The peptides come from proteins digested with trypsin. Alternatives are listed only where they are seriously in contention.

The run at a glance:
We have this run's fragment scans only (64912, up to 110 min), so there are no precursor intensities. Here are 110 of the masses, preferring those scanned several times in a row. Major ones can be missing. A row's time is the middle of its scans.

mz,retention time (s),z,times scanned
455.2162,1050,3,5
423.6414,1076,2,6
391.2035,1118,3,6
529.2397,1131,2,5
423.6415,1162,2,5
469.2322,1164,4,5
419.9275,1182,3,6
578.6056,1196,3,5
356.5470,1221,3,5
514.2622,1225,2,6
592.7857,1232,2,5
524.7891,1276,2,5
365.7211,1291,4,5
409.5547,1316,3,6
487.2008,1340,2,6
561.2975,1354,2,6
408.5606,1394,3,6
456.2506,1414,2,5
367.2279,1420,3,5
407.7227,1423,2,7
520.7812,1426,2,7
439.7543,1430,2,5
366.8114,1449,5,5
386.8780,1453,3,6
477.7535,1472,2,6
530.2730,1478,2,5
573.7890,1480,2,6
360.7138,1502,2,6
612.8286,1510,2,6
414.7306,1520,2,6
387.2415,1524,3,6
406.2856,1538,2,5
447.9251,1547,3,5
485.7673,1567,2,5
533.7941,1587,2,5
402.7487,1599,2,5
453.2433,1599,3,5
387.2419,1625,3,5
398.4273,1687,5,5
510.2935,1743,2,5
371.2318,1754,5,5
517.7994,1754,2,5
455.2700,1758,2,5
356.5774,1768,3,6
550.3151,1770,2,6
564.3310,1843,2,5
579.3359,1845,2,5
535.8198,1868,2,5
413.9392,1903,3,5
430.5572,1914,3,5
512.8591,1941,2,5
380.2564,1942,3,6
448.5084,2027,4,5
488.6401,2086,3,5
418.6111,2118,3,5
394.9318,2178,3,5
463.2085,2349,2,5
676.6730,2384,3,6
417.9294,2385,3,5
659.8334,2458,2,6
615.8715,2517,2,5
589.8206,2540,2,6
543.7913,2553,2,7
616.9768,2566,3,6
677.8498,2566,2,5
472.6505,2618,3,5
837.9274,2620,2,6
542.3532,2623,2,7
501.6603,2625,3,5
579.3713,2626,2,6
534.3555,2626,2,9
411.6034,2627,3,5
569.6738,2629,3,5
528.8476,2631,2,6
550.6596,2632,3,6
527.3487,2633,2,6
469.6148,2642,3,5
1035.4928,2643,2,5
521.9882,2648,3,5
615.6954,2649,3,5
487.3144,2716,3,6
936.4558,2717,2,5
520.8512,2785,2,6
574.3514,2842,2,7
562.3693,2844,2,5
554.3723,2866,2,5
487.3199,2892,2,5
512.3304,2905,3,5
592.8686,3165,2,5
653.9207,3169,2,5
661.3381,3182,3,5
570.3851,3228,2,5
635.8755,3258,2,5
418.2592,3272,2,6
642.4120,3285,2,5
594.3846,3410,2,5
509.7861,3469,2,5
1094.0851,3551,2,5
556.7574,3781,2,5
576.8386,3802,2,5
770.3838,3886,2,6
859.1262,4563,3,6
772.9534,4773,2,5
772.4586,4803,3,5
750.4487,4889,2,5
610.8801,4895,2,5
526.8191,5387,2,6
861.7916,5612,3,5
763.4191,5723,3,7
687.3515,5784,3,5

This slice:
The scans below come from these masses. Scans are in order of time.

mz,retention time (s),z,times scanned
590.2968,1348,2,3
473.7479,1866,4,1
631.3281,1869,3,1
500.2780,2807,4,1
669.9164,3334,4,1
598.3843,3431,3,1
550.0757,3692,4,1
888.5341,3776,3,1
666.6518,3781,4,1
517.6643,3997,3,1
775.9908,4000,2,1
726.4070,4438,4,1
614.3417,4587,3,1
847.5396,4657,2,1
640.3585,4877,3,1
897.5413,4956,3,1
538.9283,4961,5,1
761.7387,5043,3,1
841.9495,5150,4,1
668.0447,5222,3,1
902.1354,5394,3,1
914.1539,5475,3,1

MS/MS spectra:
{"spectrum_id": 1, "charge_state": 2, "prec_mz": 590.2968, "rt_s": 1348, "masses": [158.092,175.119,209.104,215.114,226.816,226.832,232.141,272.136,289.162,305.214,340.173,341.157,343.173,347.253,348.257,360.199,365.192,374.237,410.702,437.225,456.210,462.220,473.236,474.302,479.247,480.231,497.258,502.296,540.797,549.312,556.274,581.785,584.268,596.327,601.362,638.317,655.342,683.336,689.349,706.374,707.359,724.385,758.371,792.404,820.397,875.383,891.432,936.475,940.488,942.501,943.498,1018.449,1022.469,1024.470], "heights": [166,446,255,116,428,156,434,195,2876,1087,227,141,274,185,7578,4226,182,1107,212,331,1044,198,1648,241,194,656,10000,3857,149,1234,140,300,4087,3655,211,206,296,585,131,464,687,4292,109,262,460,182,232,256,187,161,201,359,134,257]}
Candidate: [TMTpro]-C[Trioxidation]QVHAGGR
Confidence in the match: highly likely, 90%
Ion assignments: y1-NH3 = 158.092, y1 = 175.119, internal HA = 209.104, y2-NH3 = 215.114, y2 = 232.141, y3-NH3 = 272.136, y3 = 289.162, cleaved tag = 305.214, y4-NH3 = 343.173, y4 = 360.199, internal QVH = 365.192, b4++ = 410.702, b1 = 456.210, y5-NH3 = 480.231, y5 = 497.258, a2 = 556.274, precursor-NH3++ = 581.785, b2 = 584.268, y6 = 596.327, a3 = 655.342, b3 = 683.336, y7-NH3 = 707.359, y7 = 724.385, a4 = 792.404, b4 = 820.397, b5 = 891.432

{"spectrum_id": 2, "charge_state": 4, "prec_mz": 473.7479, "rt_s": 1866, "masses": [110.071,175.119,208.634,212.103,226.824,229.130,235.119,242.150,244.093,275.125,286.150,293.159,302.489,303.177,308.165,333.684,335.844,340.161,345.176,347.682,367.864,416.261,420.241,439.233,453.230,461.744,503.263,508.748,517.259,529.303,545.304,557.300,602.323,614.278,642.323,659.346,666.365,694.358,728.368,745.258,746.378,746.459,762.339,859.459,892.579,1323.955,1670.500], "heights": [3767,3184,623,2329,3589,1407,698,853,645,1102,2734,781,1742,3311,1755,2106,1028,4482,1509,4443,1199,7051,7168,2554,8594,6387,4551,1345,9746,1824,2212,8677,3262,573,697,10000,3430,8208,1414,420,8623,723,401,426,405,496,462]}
Candidate: [TMTpro]-DHHPNQLSGGELQR
Confidence in the match: almost certain, 99%
Ion assignments: immonium H = 110.071, y1 = 175.119, y3++ = 208.634, internal PN = 212.103, internal HP = 235.119, internal QL = 242.150, internal GGE = 244.093, internal HH = 275.125, y2-NH3 = 286.150, b5+++ = 302.489, y2 = 303.177, internal PNQ = 340.161, b6+++ = 345.176, b3++ = 347.682, y3 = 416.261, b1 = 420.241, b5++ = 453.230, b6-NH3++ = 508.748, b6++ = 517.259, a2 = 529.303, y4 = 545.304, b2 = 557.300, y5 = 602.323, y6-NH3 = 642.323, y6 = 659.346, a3 = 666.365, b3 = 694.358, y7-H2O = 728.368, y7 = 746.378, y8 = 859.459

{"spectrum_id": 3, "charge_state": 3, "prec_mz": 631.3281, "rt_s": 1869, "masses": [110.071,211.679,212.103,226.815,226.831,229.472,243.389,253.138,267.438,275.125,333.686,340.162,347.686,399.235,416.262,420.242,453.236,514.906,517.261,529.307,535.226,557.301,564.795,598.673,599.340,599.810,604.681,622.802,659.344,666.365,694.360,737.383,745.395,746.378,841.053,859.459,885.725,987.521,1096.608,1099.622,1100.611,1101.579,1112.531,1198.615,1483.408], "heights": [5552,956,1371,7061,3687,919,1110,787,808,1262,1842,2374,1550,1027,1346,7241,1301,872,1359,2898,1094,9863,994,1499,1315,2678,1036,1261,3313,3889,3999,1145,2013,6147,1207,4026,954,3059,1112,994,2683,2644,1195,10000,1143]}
The same neutral mass as scan 2, in a different charge state and at about the same time. Recurring here: scan 2's b3, b3++, b5++, b6++, y3, y6, y7 and y8.
Candidate: [TMTpro]-DHHPNQLSGGELQR
Confidence in the match: almost certain, 99%
Ion assignments: immonium H = 110.071, internal PN = 212.103, internal HH = 275.125, internal PNQ = 340.162, b3++ = 347.686, y3-NH3 = 399.235, y3 = 416.262, b1 = 420.242, b5++ = 453.236, b6++ = 517.261, a2 = 529.307, b2 = 557.301, b7-H2O++ = 564.795, y11++ = 599.810, y6 = 659.344, a3 = 666.365, b3 = 694.360, y7 = 746.378, y8 = 859.459, y9 = 987.521, y10 = 1101.579, y11 = 1198.615

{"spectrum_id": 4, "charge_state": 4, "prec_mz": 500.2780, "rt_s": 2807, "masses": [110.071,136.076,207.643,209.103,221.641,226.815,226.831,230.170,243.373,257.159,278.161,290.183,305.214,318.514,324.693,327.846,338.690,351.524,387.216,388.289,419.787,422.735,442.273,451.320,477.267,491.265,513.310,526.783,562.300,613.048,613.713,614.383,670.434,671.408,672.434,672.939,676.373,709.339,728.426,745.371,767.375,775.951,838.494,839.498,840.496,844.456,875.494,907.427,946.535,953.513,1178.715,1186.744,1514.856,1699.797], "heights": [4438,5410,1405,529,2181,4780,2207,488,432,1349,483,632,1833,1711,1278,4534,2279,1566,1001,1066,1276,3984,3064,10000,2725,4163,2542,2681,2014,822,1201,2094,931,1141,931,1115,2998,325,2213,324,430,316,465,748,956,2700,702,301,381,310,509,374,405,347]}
Candidate: [TMTpro]-HAYPAHAAFGGYK[TMTpro]
Confidence in the match: almost certain, 99%
Ion assignments: immonium H = 110.071, immonium Y = 136.076, internal AH = 209.103, b1++ = 221.641, b2++ = 257.159, cleaved tag = 305.214, b6+++ = 327.846, b3++ = 338.690, b7+++ = 351.524, b4++ = 387.216, b5++ = 422.735, b1 = 442.273, y1 = 451.320, b6++ = 491.265, b2 = 513.310, b7++ = 526.783, b8++ = 562.300, y2 = 614.383, y3 = 671.408, b3 = 676.373, y4 = 728.426, b5 = 844.456, y5 = 875.494, y6 = 946.535

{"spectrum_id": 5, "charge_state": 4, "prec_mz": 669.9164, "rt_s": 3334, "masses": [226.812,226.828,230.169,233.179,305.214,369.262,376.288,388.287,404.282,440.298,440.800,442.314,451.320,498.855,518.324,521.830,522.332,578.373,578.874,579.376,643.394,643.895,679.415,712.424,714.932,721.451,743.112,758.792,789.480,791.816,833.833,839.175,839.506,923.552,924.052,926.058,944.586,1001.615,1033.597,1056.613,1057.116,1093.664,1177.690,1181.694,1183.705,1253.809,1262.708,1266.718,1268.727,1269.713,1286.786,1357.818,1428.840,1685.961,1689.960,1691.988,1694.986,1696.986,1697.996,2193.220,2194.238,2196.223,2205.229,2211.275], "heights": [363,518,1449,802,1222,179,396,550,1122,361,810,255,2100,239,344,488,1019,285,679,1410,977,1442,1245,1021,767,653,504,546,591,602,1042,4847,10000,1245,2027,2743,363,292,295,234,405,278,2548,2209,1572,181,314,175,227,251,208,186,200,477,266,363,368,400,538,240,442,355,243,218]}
Candidate: [TMTpro]-VNSALSK[TMTpro]DEQIK[TMTpro]K[TMTpro]
Confidence in the match: highly likely, 90%
Ion assignments: cleaved tag = 305.214, a1 = 376.288, b1 = 404.282, y2++ = 442.314, y1 = 451.320, y3++ = 498.855, b2 = 518.324, b8++ = 712.424, b5 = 789.480, y8++ = 944.586, y5 = 1253.809

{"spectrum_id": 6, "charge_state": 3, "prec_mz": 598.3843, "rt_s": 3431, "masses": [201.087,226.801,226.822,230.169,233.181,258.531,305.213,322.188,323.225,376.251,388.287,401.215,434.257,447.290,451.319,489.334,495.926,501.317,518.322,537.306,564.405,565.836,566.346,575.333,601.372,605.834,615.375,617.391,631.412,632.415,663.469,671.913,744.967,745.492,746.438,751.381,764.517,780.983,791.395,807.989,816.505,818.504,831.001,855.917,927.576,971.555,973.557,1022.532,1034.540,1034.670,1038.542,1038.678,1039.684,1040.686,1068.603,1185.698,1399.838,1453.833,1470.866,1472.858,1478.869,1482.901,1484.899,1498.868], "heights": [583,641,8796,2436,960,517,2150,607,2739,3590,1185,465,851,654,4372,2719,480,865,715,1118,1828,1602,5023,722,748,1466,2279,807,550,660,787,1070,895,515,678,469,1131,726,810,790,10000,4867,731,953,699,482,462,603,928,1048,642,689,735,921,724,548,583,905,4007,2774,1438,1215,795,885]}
Candidate: [TMTpro]-EK[TMTpro]YTVLK[TMTpro]
Confidence in the match: highly likely, 90%
Ion assignments: cleaved tag = 305.213, b1 = 434.257, y1 = 451.319, y2 = 564.405, b4++ = 565.836, b5++ = 615.375, y3 = 663.469, b6++ = 671.913, y4 = 764.517, y5 = 927.576

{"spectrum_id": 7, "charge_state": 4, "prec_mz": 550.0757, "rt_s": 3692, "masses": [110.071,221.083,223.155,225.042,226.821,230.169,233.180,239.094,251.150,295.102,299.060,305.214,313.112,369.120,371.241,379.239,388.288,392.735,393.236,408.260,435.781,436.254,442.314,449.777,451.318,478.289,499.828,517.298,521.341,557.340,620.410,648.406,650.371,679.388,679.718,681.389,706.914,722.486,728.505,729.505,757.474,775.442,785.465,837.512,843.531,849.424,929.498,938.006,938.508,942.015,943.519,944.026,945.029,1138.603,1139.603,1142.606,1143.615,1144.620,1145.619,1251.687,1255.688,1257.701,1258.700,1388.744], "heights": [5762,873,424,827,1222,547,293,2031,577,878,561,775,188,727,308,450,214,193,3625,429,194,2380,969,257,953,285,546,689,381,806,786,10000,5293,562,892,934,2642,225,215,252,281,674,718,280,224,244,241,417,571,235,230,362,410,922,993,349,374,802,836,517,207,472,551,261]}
Candidate: [TMTpro]-MLVHLGEDDK[TMTpro]K[TMTpro]
Confidence in the match: almost certain, 99%
Ion assignments: immonium H = 110.071, internal HL-CO = 223.155, internal HL = 251.150, cleaved tag = 305.214, b4++ = 393.236, a1 = 408.260, b1 = 436.254, y2++ = 442.314, b5++ = 449.777, y1 = 451.318, b6++ = 478.289, y3++ = 499.828, y8+++ = 517.298, a2 = 521.341, y4++ = 557.340, a3 = 620.410, b3 = 648.406, y6++ = 650.371, y7++ = 706.914, a4 = 757.474, y8++ = 775.442, b4 = 785.465

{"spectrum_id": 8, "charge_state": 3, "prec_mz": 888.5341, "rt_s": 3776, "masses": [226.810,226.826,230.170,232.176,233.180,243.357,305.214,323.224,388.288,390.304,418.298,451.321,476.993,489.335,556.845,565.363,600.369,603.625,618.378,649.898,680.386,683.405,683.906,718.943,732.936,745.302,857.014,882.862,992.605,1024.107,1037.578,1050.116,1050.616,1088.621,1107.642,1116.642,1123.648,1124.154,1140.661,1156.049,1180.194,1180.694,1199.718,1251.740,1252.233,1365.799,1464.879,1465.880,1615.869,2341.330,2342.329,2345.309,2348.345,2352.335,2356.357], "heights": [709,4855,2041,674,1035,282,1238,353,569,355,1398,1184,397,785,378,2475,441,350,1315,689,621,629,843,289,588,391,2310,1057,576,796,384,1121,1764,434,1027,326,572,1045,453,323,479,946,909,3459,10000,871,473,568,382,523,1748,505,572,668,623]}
Candidate: [TMTpro]-LAEK[TMTpro]WEVSK[TMTpro]DNK[TMTpro]
Confidence in the match: almost certain, 99%
Ion assignments: cleaved tag = 305.214, a1 = 390.304, b1 = 418.298, y1 = 451.321, b2 = 489.335, y4++ = 556.845, y2 = 565.363, y5++ = 600.369, b3 = 618.378, y6++ = 649.898, y3 = 680.386, b6++ = 683.405, b6++ 13C = 683.906, b7++ = 732.936, precursor-NH3+++ = 882.862, b9++ = 992.605, b10++ = 1050.116, b10++ 13C = 1050.616, y11++ = 1123.648, y11++ 13C = 1124.154, y5 = 1199.718, b6 = 1365.799, b7 = 1464.879, b7 13C = 1465.880

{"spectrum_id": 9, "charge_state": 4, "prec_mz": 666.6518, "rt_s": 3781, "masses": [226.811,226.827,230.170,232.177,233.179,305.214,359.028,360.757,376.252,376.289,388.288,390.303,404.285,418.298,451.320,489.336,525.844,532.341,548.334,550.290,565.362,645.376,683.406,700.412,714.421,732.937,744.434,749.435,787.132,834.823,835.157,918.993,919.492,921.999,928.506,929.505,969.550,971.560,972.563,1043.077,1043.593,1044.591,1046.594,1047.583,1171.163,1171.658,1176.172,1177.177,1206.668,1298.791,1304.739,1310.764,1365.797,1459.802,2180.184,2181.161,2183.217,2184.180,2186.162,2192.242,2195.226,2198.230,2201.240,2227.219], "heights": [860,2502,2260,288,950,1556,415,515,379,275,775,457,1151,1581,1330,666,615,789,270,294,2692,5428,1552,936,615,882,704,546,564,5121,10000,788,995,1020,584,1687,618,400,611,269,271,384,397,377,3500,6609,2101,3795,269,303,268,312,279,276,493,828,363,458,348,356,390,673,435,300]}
Same neutral mass as scan 8, at another charge and at about the same time. Shared peaks include that scan's b1, b2, b6, b6++, b7++, y1 and y2.
Candidate: [TMTpro]-LAEK[TMTpro]WEVSK[TMTpro]DNK[TMTpro]
Confidence in the match: almost certain, 99%
Ion assignments: cleaved tag = 305.214, a1 = 390.303, b1 = 418.298, y1 = 451.320, b2 = 489.336, b4++ = 525.844, y2-NH3 = 548.334, y2 = 565.362, b6++ = 683.406, b10+++ = 700.412, y7++ = 714.421, b7++ = 732.937, y11+++ = 749.435, y6 = 1298.791, b6 = 1365.797

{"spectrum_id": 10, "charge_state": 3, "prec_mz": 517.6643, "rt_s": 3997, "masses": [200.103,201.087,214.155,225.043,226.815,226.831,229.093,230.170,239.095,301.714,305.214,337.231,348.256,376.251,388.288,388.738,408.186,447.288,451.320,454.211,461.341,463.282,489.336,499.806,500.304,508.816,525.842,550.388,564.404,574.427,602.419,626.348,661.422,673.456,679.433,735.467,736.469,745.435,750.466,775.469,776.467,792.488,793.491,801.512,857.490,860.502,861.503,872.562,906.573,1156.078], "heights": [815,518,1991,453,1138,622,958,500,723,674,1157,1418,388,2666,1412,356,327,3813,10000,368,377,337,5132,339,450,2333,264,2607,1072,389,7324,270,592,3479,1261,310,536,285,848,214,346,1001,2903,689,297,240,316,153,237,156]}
Candidate: [TMTpro]-ALLAQAEVK[TMTpro]
Confidence in the match: almost certain, 99%
Ion assignments: internal AQ = 200.103, internal AE = 201.087, cleaved tag = 305.214, a1 = 348.256, b1 = 376.251, y1 = 451.320, a2 = 461.341, b2 = 489.336, y2 = 550.388, a3 = 574.427, b3 = 602.419, y3-H2O = 661.422, b4 = 673.456, y3 = 679.433, y4 = 750.466, b5 = 801.512, y5-NH3 = 861.503

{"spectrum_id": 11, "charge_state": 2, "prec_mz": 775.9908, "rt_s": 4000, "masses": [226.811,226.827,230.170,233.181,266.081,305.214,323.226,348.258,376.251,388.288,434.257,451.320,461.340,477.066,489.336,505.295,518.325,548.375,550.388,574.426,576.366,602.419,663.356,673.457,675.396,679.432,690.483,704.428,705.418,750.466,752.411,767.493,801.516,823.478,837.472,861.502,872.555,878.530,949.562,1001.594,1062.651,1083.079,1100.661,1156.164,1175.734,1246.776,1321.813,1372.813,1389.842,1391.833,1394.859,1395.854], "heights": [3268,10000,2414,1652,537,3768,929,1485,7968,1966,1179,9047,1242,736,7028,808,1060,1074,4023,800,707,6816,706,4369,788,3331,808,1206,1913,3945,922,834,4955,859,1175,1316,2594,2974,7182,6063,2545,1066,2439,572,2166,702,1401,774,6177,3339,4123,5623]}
The same neutral mass as scan 10, in a different charge state and at about the same time. Recurring here: that scan's b2, b3, b4, b5, y1, y2, y3 and y4.
Candidate: [TMTpro]-ALLAQAEVK[TMTpro]
Confidence in the match: almost certain, 99%
Ion assignments: cleaved tag = 305.214, a1 = 348.258, b1 = 376.251, y1 = 451.320, a2 = 461.340, b2 = 489.336, y2 = 550.388, a3 = 574.426, b3 = 602.419, b4 = 673.457, y3 = 679.432, y4 = 750.466, b5 = 801.516, y5-NH3 = 861.502, b6 = 872.555, y5 = 878.530, y6 = 949.562, b7 = 1001.594, y7 = 1062.651, b8 = 1100.661, y8 = 1175.734

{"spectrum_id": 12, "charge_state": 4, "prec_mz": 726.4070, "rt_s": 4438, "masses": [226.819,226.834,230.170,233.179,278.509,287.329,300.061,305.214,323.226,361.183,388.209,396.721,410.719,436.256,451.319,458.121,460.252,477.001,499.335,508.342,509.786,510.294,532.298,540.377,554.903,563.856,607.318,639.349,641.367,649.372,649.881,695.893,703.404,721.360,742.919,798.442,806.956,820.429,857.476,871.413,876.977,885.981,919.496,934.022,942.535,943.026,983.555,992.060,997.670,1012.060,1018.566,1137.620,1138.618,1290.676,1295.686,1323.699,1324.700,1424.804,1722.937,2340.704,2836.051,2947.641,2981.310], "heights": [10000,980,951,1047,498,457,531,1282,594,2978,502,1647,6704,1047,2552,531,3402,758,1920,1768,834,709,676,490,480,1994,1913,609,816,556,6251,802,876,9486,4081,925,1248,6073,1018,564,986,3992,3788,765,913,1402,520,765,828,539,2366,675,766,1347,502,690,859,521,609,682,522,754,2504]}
Candidate: [TMTpro]-MGNNVVVLGTQWGDEGK[TMTpro]GK[TMTpro] via the M+1 peak
Confidence in the match: almost certain, 99%
Ion assignments: cleaved tag = 305.214, b1 = 436.256, y1 = 451.319, y4++ = 499.335, y2 = 508.342, y5++ = 563.856, b3 = 607.318, y7-NH3++ = 641.367, y7++ = 649.881, b4 = 721.360, y8++ = 742.919, y9-NH3++ = 798.442, y9++ = 806.956, b5 = 820.429, y10++ = 857.476, y11-H2O++ = 876.977, y11++ = 885.981, b6 = 919.496, y13-NH3++ = 983.555, y13++ = 992.060, y4 = 997.670, b7 = 1018.566

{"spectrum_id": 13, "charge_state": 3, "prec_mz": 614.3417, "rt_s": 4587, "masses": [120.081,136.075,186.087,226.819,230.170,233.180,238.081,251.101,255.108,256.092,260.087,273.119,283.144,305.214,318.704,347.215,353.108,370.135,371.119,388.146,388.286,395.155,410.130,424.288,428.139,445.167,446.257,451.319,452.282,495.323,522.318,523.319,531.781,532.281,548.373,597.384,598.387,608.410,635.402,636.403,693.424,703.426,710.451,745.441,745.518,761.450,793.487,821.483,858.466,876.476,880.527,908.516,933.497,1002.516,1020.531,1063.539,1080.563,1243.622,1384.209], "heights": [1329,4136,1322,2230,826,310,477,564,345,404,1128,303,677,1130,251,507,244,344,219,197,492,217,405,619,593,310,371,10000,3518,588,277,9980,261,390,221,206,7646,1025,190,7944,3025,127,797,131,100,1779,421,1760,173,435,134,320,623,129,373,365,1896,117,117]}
Candidate: [TMTpro]-FAIGQSGDYFK[TMTpro]
Confidence in the match: almost certain, 99%
Ion assignments: immonium F = 120.081, immonium Y = 136.075, internal GQ = 186.087, internal GQS-H2O = 255.108, internal SGD = 260.087, internal GQS = 273.119, cleaved tag = 305.214, internal QSGD = 388.146, a1 = 424.288, y1 = 451.319, b1 = 452.282, a2 = 495.323, b2 = 523.319, y2 = 598.387, a3 = 608.410, b3 = 636.403, b4 = 693.424, y3 = 761.450, a5 = 793.487, b5 = 821.483, y4-H2O = 858.466, y4 = 876.476, b6 = 908.516, y5 = 933.497, y6-H2O = 1002.516, y6 = 1020.531, b8-NH3 = 1063.539, b8 = 1080.563, b9 = 1243.622

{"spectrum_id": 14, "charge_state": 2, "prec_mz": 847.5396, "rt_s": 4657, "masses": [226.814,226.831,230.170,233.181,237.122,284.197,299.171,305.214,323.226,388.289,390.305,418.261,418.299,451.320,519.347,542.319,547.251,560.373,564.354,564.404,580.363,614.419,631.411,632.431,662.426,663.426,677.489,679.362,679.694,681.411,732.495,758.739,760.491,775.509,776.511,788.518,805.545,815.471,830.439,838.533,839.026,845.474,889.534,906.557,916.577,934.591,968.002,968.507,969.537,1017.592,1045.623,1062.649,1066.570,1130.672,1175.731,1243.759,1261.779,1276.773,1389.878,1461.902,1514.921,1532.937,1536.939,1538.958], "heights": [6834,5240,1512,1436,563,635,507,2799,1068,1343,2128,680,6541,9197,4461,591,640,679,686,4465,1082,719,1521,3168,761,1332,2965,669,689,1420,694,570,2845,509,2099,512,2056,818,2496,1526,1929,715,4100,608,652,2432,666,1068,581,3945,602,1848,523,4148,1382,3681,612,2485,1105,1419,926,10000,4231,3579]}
Candidate: [TMTpro]-LTLQEQLLK[TMTpro]
Confidence in the match: almost certain, 99%
Ion assignments: cleaved tag = 305.214, a1 = 390.305, b1 = 418.299, y1 = 451.320, b2 = 519.347, y2 = 564.404, b3-H2O = 614.419, b3 = 632.431, y3 = 677.489, a4 = 732.495, b4 = 760.491, y4-NH3 = 788.518, y4 = 805.545, precursor-H2O++ = 838.533, precursor-NH3++ = 839.026, b5 = 889.534, y5-H2O = 916.577, y5 = 934.591, b6 = 1017.592, y6-NH3 = 1045.623, y6 = 1062.649, b7 = 1130.672, y7 = 1175.731, b8 = 1243.759, y8 = 1276.773

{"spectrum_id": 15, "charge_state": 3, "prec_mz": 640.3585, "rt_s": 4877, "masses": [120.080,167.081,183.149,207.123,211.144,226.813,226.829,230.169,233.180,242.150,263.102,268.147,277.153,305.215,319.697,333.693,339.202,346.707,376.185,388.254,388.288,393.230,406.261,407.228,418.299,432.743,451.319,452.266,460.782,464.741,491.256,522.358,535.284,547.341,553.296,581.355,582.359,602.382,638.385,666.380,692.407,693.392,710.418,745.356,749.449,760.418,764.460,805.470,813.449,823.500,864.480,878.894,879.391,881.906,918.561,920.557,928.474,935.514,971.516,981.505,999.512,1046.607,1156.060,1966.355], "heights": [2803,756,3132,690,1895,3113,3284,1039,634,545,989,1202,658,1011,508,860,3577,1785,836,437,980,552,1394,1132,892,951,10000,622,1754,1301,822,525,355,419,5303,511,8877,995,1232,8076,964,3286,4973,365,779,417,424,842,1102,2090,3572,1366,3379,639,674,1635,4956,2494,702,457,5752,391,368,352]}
Candidate: [TMTpro]-TM[Oxidation]LFDAPLQMK[TMTpro]
Confidence in the match: almost certain, 99%
Ion assignments: immonium F = 120.080, internal PL-CO = 183.149, internal PL = 211.144, internal LQ = 242.150, internal FD = 263.102, cleaved tag = 305.215, internal PLQ = 339.202, internal LFD = 376.185, b1 = 406.261, y1 = 451.319, y5-NH3++ = 452.266, y5++ = 460.782, b2-H2O = 535.284, b2 = 553.296, y2 = 582.359, b3-CH4SO = 602.382, a3 = 638.385, b3 = 666.380, y3-H2O = 692.407, y3-NH3 = 693.392, y3 = 710.418, b4-CH4SO = 749.449, b4 = 813.449, y4 = 823.500, b5-CH4SO = 864.480, y5 = 920.557, b5 = 928.474, b6-CH4SO = 935.514, a6 = 971.516, b6-H2O = 981.505, b6 = 999.512

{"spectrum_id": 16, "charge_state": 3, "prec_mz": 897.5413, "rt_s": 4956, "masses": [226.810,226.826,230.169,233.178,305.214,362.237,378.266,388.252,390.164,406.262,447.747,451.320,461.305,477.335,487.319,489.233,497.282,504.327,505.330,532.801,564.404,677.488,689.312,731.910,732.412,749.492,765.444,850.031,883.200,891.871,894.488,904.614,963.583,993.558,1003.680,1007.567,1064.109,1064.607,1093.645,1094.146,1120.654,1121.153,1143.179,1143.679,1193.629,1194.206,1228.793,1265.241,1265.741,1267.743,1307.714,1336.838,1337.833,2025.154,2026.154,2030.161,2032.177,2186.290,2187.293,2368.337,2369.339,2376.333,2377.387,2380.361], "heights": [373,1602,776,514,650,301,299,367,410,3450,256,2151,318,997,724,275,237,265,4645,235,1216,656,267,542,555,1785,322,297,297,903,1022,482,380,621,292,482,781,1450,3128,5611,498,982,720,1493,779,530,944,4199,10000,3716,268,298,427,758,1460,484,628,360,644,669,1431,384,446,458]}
Candidate: [TMTpro]-TVPYEVAEIRPQVGGIIIK[TMTpro]
Confidence in the match: almost certain, 99%
Ion assignments: cleaved tag = 305.214, a1 = 378.266, internal PYE = 390.164, b1 = 406.262, y1 = 451.320, a2 = 477.335, b2-H2O = 487.319, internal VPYE = 489.233, b2 = 505.330, y2 = 564.404, y3 = 677.488, internal PYEVAE = 689.312, b10++ = 731.910, b10++ 13C = 732.412, y11++ = 749.492, b4 = 765.444, precursor-NH3+++ = 891.871, b5 = 894.488, y6 = 904.614, y15++ = 963.583, b6 = 993.558, y7 = 1003.680, b16++ = 1007.567, b17++ = 1064.109, b17++ 13C = 1064.607, y17++ = 1093.645, y17++ 13C = 1094.146, b18++ = 1120.654, b18++ 13C = 1121.153, y18++ = 1143.179, y18++ 13C = 1143.679, b8 = 1193.629, y9 = 1228.793, y17 = 2186.290, y17 13C = 2187.293

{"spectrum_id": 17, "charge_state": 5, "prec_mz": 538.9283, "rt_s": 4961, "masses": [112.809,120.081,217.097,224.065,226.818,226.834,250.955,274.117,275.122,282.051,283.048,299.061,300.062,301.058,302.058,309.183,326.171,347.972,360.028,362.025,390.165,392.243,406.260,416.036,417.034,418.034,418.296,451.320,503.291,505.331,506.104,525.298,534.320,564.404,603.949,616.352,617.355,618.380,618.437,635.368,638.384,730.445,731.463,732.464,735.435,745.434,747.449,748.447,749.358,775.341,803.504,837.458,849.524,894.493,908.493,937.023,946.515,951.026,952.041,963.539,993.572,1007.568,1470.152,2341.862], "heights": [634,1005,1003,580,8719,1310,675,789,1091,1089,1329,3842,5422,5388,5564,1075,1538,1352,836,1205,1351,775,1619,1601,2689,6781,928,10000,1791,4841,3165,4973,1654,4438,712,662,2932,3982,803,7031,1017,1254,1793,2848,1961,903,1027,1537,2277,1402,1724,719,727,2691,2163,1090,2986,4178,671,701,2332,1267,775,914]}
The same neutral mass as scan 16, at another charge and at about the same time. Recurring here: that scan's b1, b2, b5, b16++, y1 and y2.
Candidate: [TMTpro]-TVPYEVAEIRPQVGGIIIK[TMTpro]
Confidence in the match: highly likely, 90%
Ion assignments: internal PYE = 390.165, b1 = 406.260, y1 = 451.320, b2 = 505.331, y2 = 564.404, b5 = 894.493, b15++ = 951.026, b16++ = 1007.568

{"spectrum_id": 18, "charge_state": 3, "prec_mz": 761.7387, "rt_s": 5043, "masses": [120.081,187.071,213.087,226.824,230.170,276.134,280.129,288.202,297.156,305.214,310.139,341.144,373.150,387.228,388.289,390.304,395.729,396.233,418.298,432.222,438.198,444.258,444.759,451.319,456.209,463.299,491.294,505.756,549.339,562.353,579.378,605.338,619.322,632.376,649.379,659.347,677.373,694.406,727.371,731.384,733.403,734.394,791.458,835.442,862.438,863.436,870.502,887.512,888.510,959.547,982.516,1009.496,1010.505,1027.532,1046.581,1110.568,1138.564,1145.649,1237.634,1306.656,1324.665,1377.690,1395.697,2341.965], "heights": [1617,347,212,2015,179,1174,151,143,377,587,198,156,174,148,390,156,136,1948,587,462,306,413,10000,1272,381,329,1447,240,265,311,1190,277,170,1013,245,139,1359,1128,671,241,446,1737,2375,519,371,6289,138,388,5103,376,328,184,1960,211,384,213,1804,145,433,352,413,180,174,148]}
Candidate: [TMTpro]-WWGEFQVSAPPDQK[TMTpro]
Confidence in the match: almost certain, 99%
Ion assignments: immonium F = 120.081, internal GE = 187.071, internal PD = 213.087, internal FQ = 276.134, cleaved tag = 305.214, internal PPD = 310.139, internal PDQ = 341.144, internal WGE = 373.150, y4-H2O++ = 387.228, y4++ = 396.233, internal PPDQ = 438.198, y5++ = 444.759, y1 = 451.319, a1 = 463.299, b1 = 491.294, y2-NH3 = 562.353, y2 = 579.378, a2 = 649.379, b2 = 677.373, y3 = 694.406, b3 = 734.394, y4 = 791.458, a4 = 835.442, b4 = 863.436, y5-H2O = 870.502, y5 = 888.510, y6 = 959.547, a5 = 982.516, b5 = 1010.505, y7 = 1046.581, a6 = 1110.568, b6 = 1138.564, y8 = 1145.649, b7 = 1237.634, b8-H2O = 1306.656, b8 = 1324.665, b9-H2O = 1377.690, b9 = 1395.697

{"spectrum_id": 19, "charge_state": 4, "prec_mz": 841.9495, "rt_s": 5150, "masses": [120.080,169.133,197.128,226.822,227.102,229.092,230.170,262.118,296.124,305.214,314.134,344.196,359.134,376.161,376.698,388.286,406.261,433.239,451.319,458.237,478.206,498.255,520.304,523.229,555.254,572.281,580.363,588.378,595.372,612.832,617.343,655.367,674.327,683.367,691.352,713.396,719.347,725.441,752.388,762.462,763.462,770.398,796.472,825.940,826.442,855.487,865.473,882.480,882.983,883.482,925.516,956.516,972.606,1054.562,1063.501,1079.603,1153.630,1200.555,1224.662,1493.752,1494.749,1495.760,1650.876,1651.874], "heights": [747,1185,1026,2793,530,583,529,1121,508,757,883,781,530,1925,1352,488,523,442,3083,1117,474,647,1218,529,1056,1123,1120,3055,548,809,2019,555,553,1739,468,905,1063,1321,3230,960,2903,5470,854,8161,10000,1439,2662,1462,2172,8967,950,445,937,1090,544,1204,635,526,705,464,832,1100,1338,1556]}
Candidate: [TMTpro]-TNYSIPVFNNFIPESIAVEEAHHK[TMTpro]
Confidence in the match: almost certain, 99%
Ion assignments: immonium F = 120.080, internal PV-CO = 169.133, internal PV = 197.128, internal PE = 227.102, internal NN = 229.092, internal FN = 262.118, internal PES-H2O = 296.124, cleaved tag = 305.214, internal PES = 314.134, internal PVF = 344.196, internal FNN = 376.161, b1 = 406.261, y1 = 451.319, internal PVFN = 458.237, internal PESIA = 498.255, b2 = 520.304, internal FNNF = 523.229, internal PVFNN = 572.281, y2 = 588.378, y8++ = 612.832, a3 = 655.367, b3 = 683.367, internal PVFNNF = 719.347, y3 = 725.441, b4-H2O = 752.388, b4 = 770.398, y4 = 796.472, y12++ = 825.940, y12++ 13C = 826.442, a5 = 855.487, b5-H2O = 865.473, y13++ = 882.480, y13++ 13C = 882.983, b5 = 883.482, y5 = 925.516, y6 = 1054.562, b7 = 1079.603, y7 = 1153.630, y8 = 1224.662, y12 = 1650.876, y12 13C = 1651.874

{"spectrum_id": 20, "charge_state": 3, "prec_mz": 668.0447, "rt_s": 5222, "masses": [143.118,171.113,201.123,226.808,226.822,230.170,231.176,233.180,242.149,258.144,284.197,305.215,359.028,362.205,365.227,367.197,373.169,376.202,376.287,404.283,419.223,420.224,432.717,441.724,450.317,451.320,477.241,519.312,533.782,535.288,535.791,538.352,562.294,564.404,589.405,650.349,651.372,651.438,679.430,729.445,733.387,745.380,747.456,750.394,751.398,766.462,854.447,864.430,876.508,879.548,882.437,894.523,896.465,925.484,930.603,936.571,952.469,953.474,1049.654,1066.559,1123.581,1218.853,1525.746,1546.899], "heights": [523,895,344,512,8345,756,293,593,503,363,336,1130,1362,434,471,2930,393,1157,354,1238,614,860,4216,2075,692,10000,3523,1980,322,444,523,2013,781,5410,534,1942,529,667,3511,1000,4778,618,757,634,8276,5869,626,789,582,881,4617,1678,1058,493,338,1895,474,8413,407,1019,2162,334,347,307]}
Candidate: [TMTpro]-VDMTMALGLSDIK[TMTpro]
Confidence in the match: almost certain, 99%
Ion assignments: internal LG-CO = 143.118, internal LG = 171.113, internal LS = 201.123, internal ALG = 242.149, internal GLS = 258.144, internal LGL = 284.197, cleaved tag = 305.215, internal GLSD = 373.169, a1 = 376.287, b1 = 404.283, y1 = 451.320, b2 = 519.312, y2 = 564.404, b3 = 650.349, y3 = 679.430, b4-H2O = 733.387, b4 = 751.398, y4 = 766.462, a5 = 854.447, b5-H2O = 864.430, y5 = 879.548, b5 = 882.437, a6 = 925.484, y6 = 936.571, b6 = 953.474, y7 = 1049.654, b7 = 1066.559, b8 = 1123.581

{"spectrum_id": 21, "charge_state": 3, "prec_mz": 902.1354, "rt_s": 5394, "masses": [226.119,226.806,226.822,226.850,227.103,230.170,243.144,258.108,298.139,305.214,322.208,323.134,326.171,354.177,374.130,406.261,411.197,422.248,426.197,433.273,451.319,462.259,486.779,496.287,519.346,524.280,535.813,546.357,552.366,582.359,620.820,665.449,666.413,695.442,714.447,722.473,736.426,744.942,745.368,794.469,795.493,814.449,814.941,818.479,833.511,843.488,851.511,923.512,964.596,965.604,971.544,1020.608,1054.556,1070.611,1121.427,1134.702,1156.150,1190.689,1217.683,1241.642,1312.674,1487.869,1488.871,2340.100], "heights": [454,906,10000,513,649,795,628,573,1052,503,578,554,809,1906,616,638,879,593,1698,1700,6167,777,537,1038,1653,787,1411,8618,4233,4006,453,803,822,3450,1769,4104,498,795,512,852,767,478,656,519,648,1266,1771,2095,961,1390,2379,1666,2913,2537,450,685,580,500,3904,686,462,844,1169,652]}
Candidate: [TMTpro]-TIFQEMWASGNDPEVIMK[TMTpro]
Confidence in the match: almost certain, 99%
Ion assignments: cleaved tag = 305.214, internal PEV = 326.171, internal SGND = 374.130, b1 = 406.261, y1 = 451.319, b2 = 519.346, y2 = 582.359, b3 = 666.413, y3 = 695.442, b4 = 794.469, b5 = 923.512, y6 = 1020.608, b6 = 1054.556
Likely also present: [TMTpro]-QIPAEQVFPGAQGLLEGLTK[TMTpro] (3+, m/z 902.19): b2 = 546.357, y2 = 552.366, y3 = 665.449, b4 = 714.447, y4 = 722.473, b5 = 843.488, y5 = 851.511, y6 = 964.596, b6 = 971.544, b7 = 1070.611, y8 = 1134.702, b8 = 1217.683, y12 = 1487.869

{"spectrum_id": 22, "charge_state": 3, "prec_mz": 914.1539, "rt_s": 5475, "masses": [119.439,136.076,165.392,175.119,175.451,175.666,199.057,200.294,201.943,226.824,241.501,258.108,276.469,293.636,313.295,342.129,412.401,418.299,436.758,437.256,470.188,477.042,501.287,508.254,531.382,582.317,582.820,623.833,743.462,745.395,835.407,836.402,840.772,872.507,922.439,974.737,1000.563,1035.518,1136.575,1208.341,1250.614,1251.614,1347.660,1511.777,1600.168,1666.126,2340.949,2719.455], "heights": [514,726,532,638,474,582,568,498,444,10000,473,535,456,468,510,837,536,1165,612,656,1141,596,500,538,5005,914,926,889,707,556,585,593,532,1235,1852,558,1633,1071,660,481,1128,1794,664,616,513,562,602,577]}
Candidate: [TMTpro]-LLPDEQYTLLNTLSQQAFGER
Confidence in the match: almost certain, 99%
Ion assignments: immonium Y = 136.076, y1 = 175.119, internal PDE = 342.129, b1 = 418.299, internal PDEQ = 470.188, y4 = 508.254, b2 = 531.382, b4 = 743.462, y7 = 835.407, b5 = 872.507, y8 = 922.439, b6 = 1000.563, y9 = 1035.518, y10 = 1136.575, y11 = 1250.614

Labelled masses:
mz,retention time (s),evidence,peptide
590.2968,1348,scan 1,[TMTpro]-C[Trioxidation]QVHAGGR
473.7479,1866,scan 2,[TMTpro]-DHHPNQLSGGELQR
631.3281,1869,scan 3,[TMTpro]-DHHPNQLSGGELQR
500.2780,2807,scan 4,[TMTpro]-HAYPAHAAFGGYK[TMTpro]
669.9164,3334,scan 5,[TMTpro]-VNSALSK[TMTpro]DEQIK[TMTpro]K[TMTpro]
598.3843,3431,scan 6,[TMTpro]-EK[TMTpro]YTVLK[TMTpro]
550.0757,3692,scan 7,[TMTpro]-MLVHLGEDDK[TMTpro]K[TMTpro]
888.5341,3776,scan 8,[TMTpro]-LAEK[TMTpro]WEVSK[TMTpro]DNK[TMTpro]
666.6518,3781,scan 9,[TMTpro]-LAEK[TMTpro]WEVSK[TMTpro]DNK[TMTpro]
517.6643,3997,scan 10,[TMTpro]-ALLAQAEVK[TMTpro]
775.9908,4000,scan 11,[TMTpro]-ALLAQAEVK[TMTpro]
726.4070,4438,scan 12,[TMTpro]-MGNNVVVLGTQWGDEGK[TMTpro]GK[TMTpro] via the M+1 peak
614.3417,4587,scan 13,[TMTpro]-FAIGQSGDYFK[TMTpro]
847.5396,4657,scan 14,[TMTpro]-LTLQEQLLK[TMTpro]
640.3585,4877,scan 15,[TMTpro]-TM[Oxidation]LFDAPLQMK[TMTpro]
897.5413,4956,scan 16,[TMTpro]-TVPYEVAEIRPQVGGIIIK[TMTpro]
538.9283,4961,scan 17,[TMTpro]-TVPYEVAEIRPQVGGIIIK[TMTpro]
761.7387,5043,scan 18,[TMTpro]-WWGEFQVSAPPDQK[TMTpro]
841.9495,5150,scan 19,[TMTpro]-TNYSIPVFNNFIPESIAVEEAHHK[TMTpro]
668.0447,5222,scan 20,[TMTpro]-VDMTMALGLSDIK[TMTpro]
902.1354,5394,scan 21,[TMTpro]-TIFQEMWASGNDPEVIMK[TMTpro]
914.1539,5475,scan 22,[TMTpro]-LLPDEQYTLLNTLSQQAFGER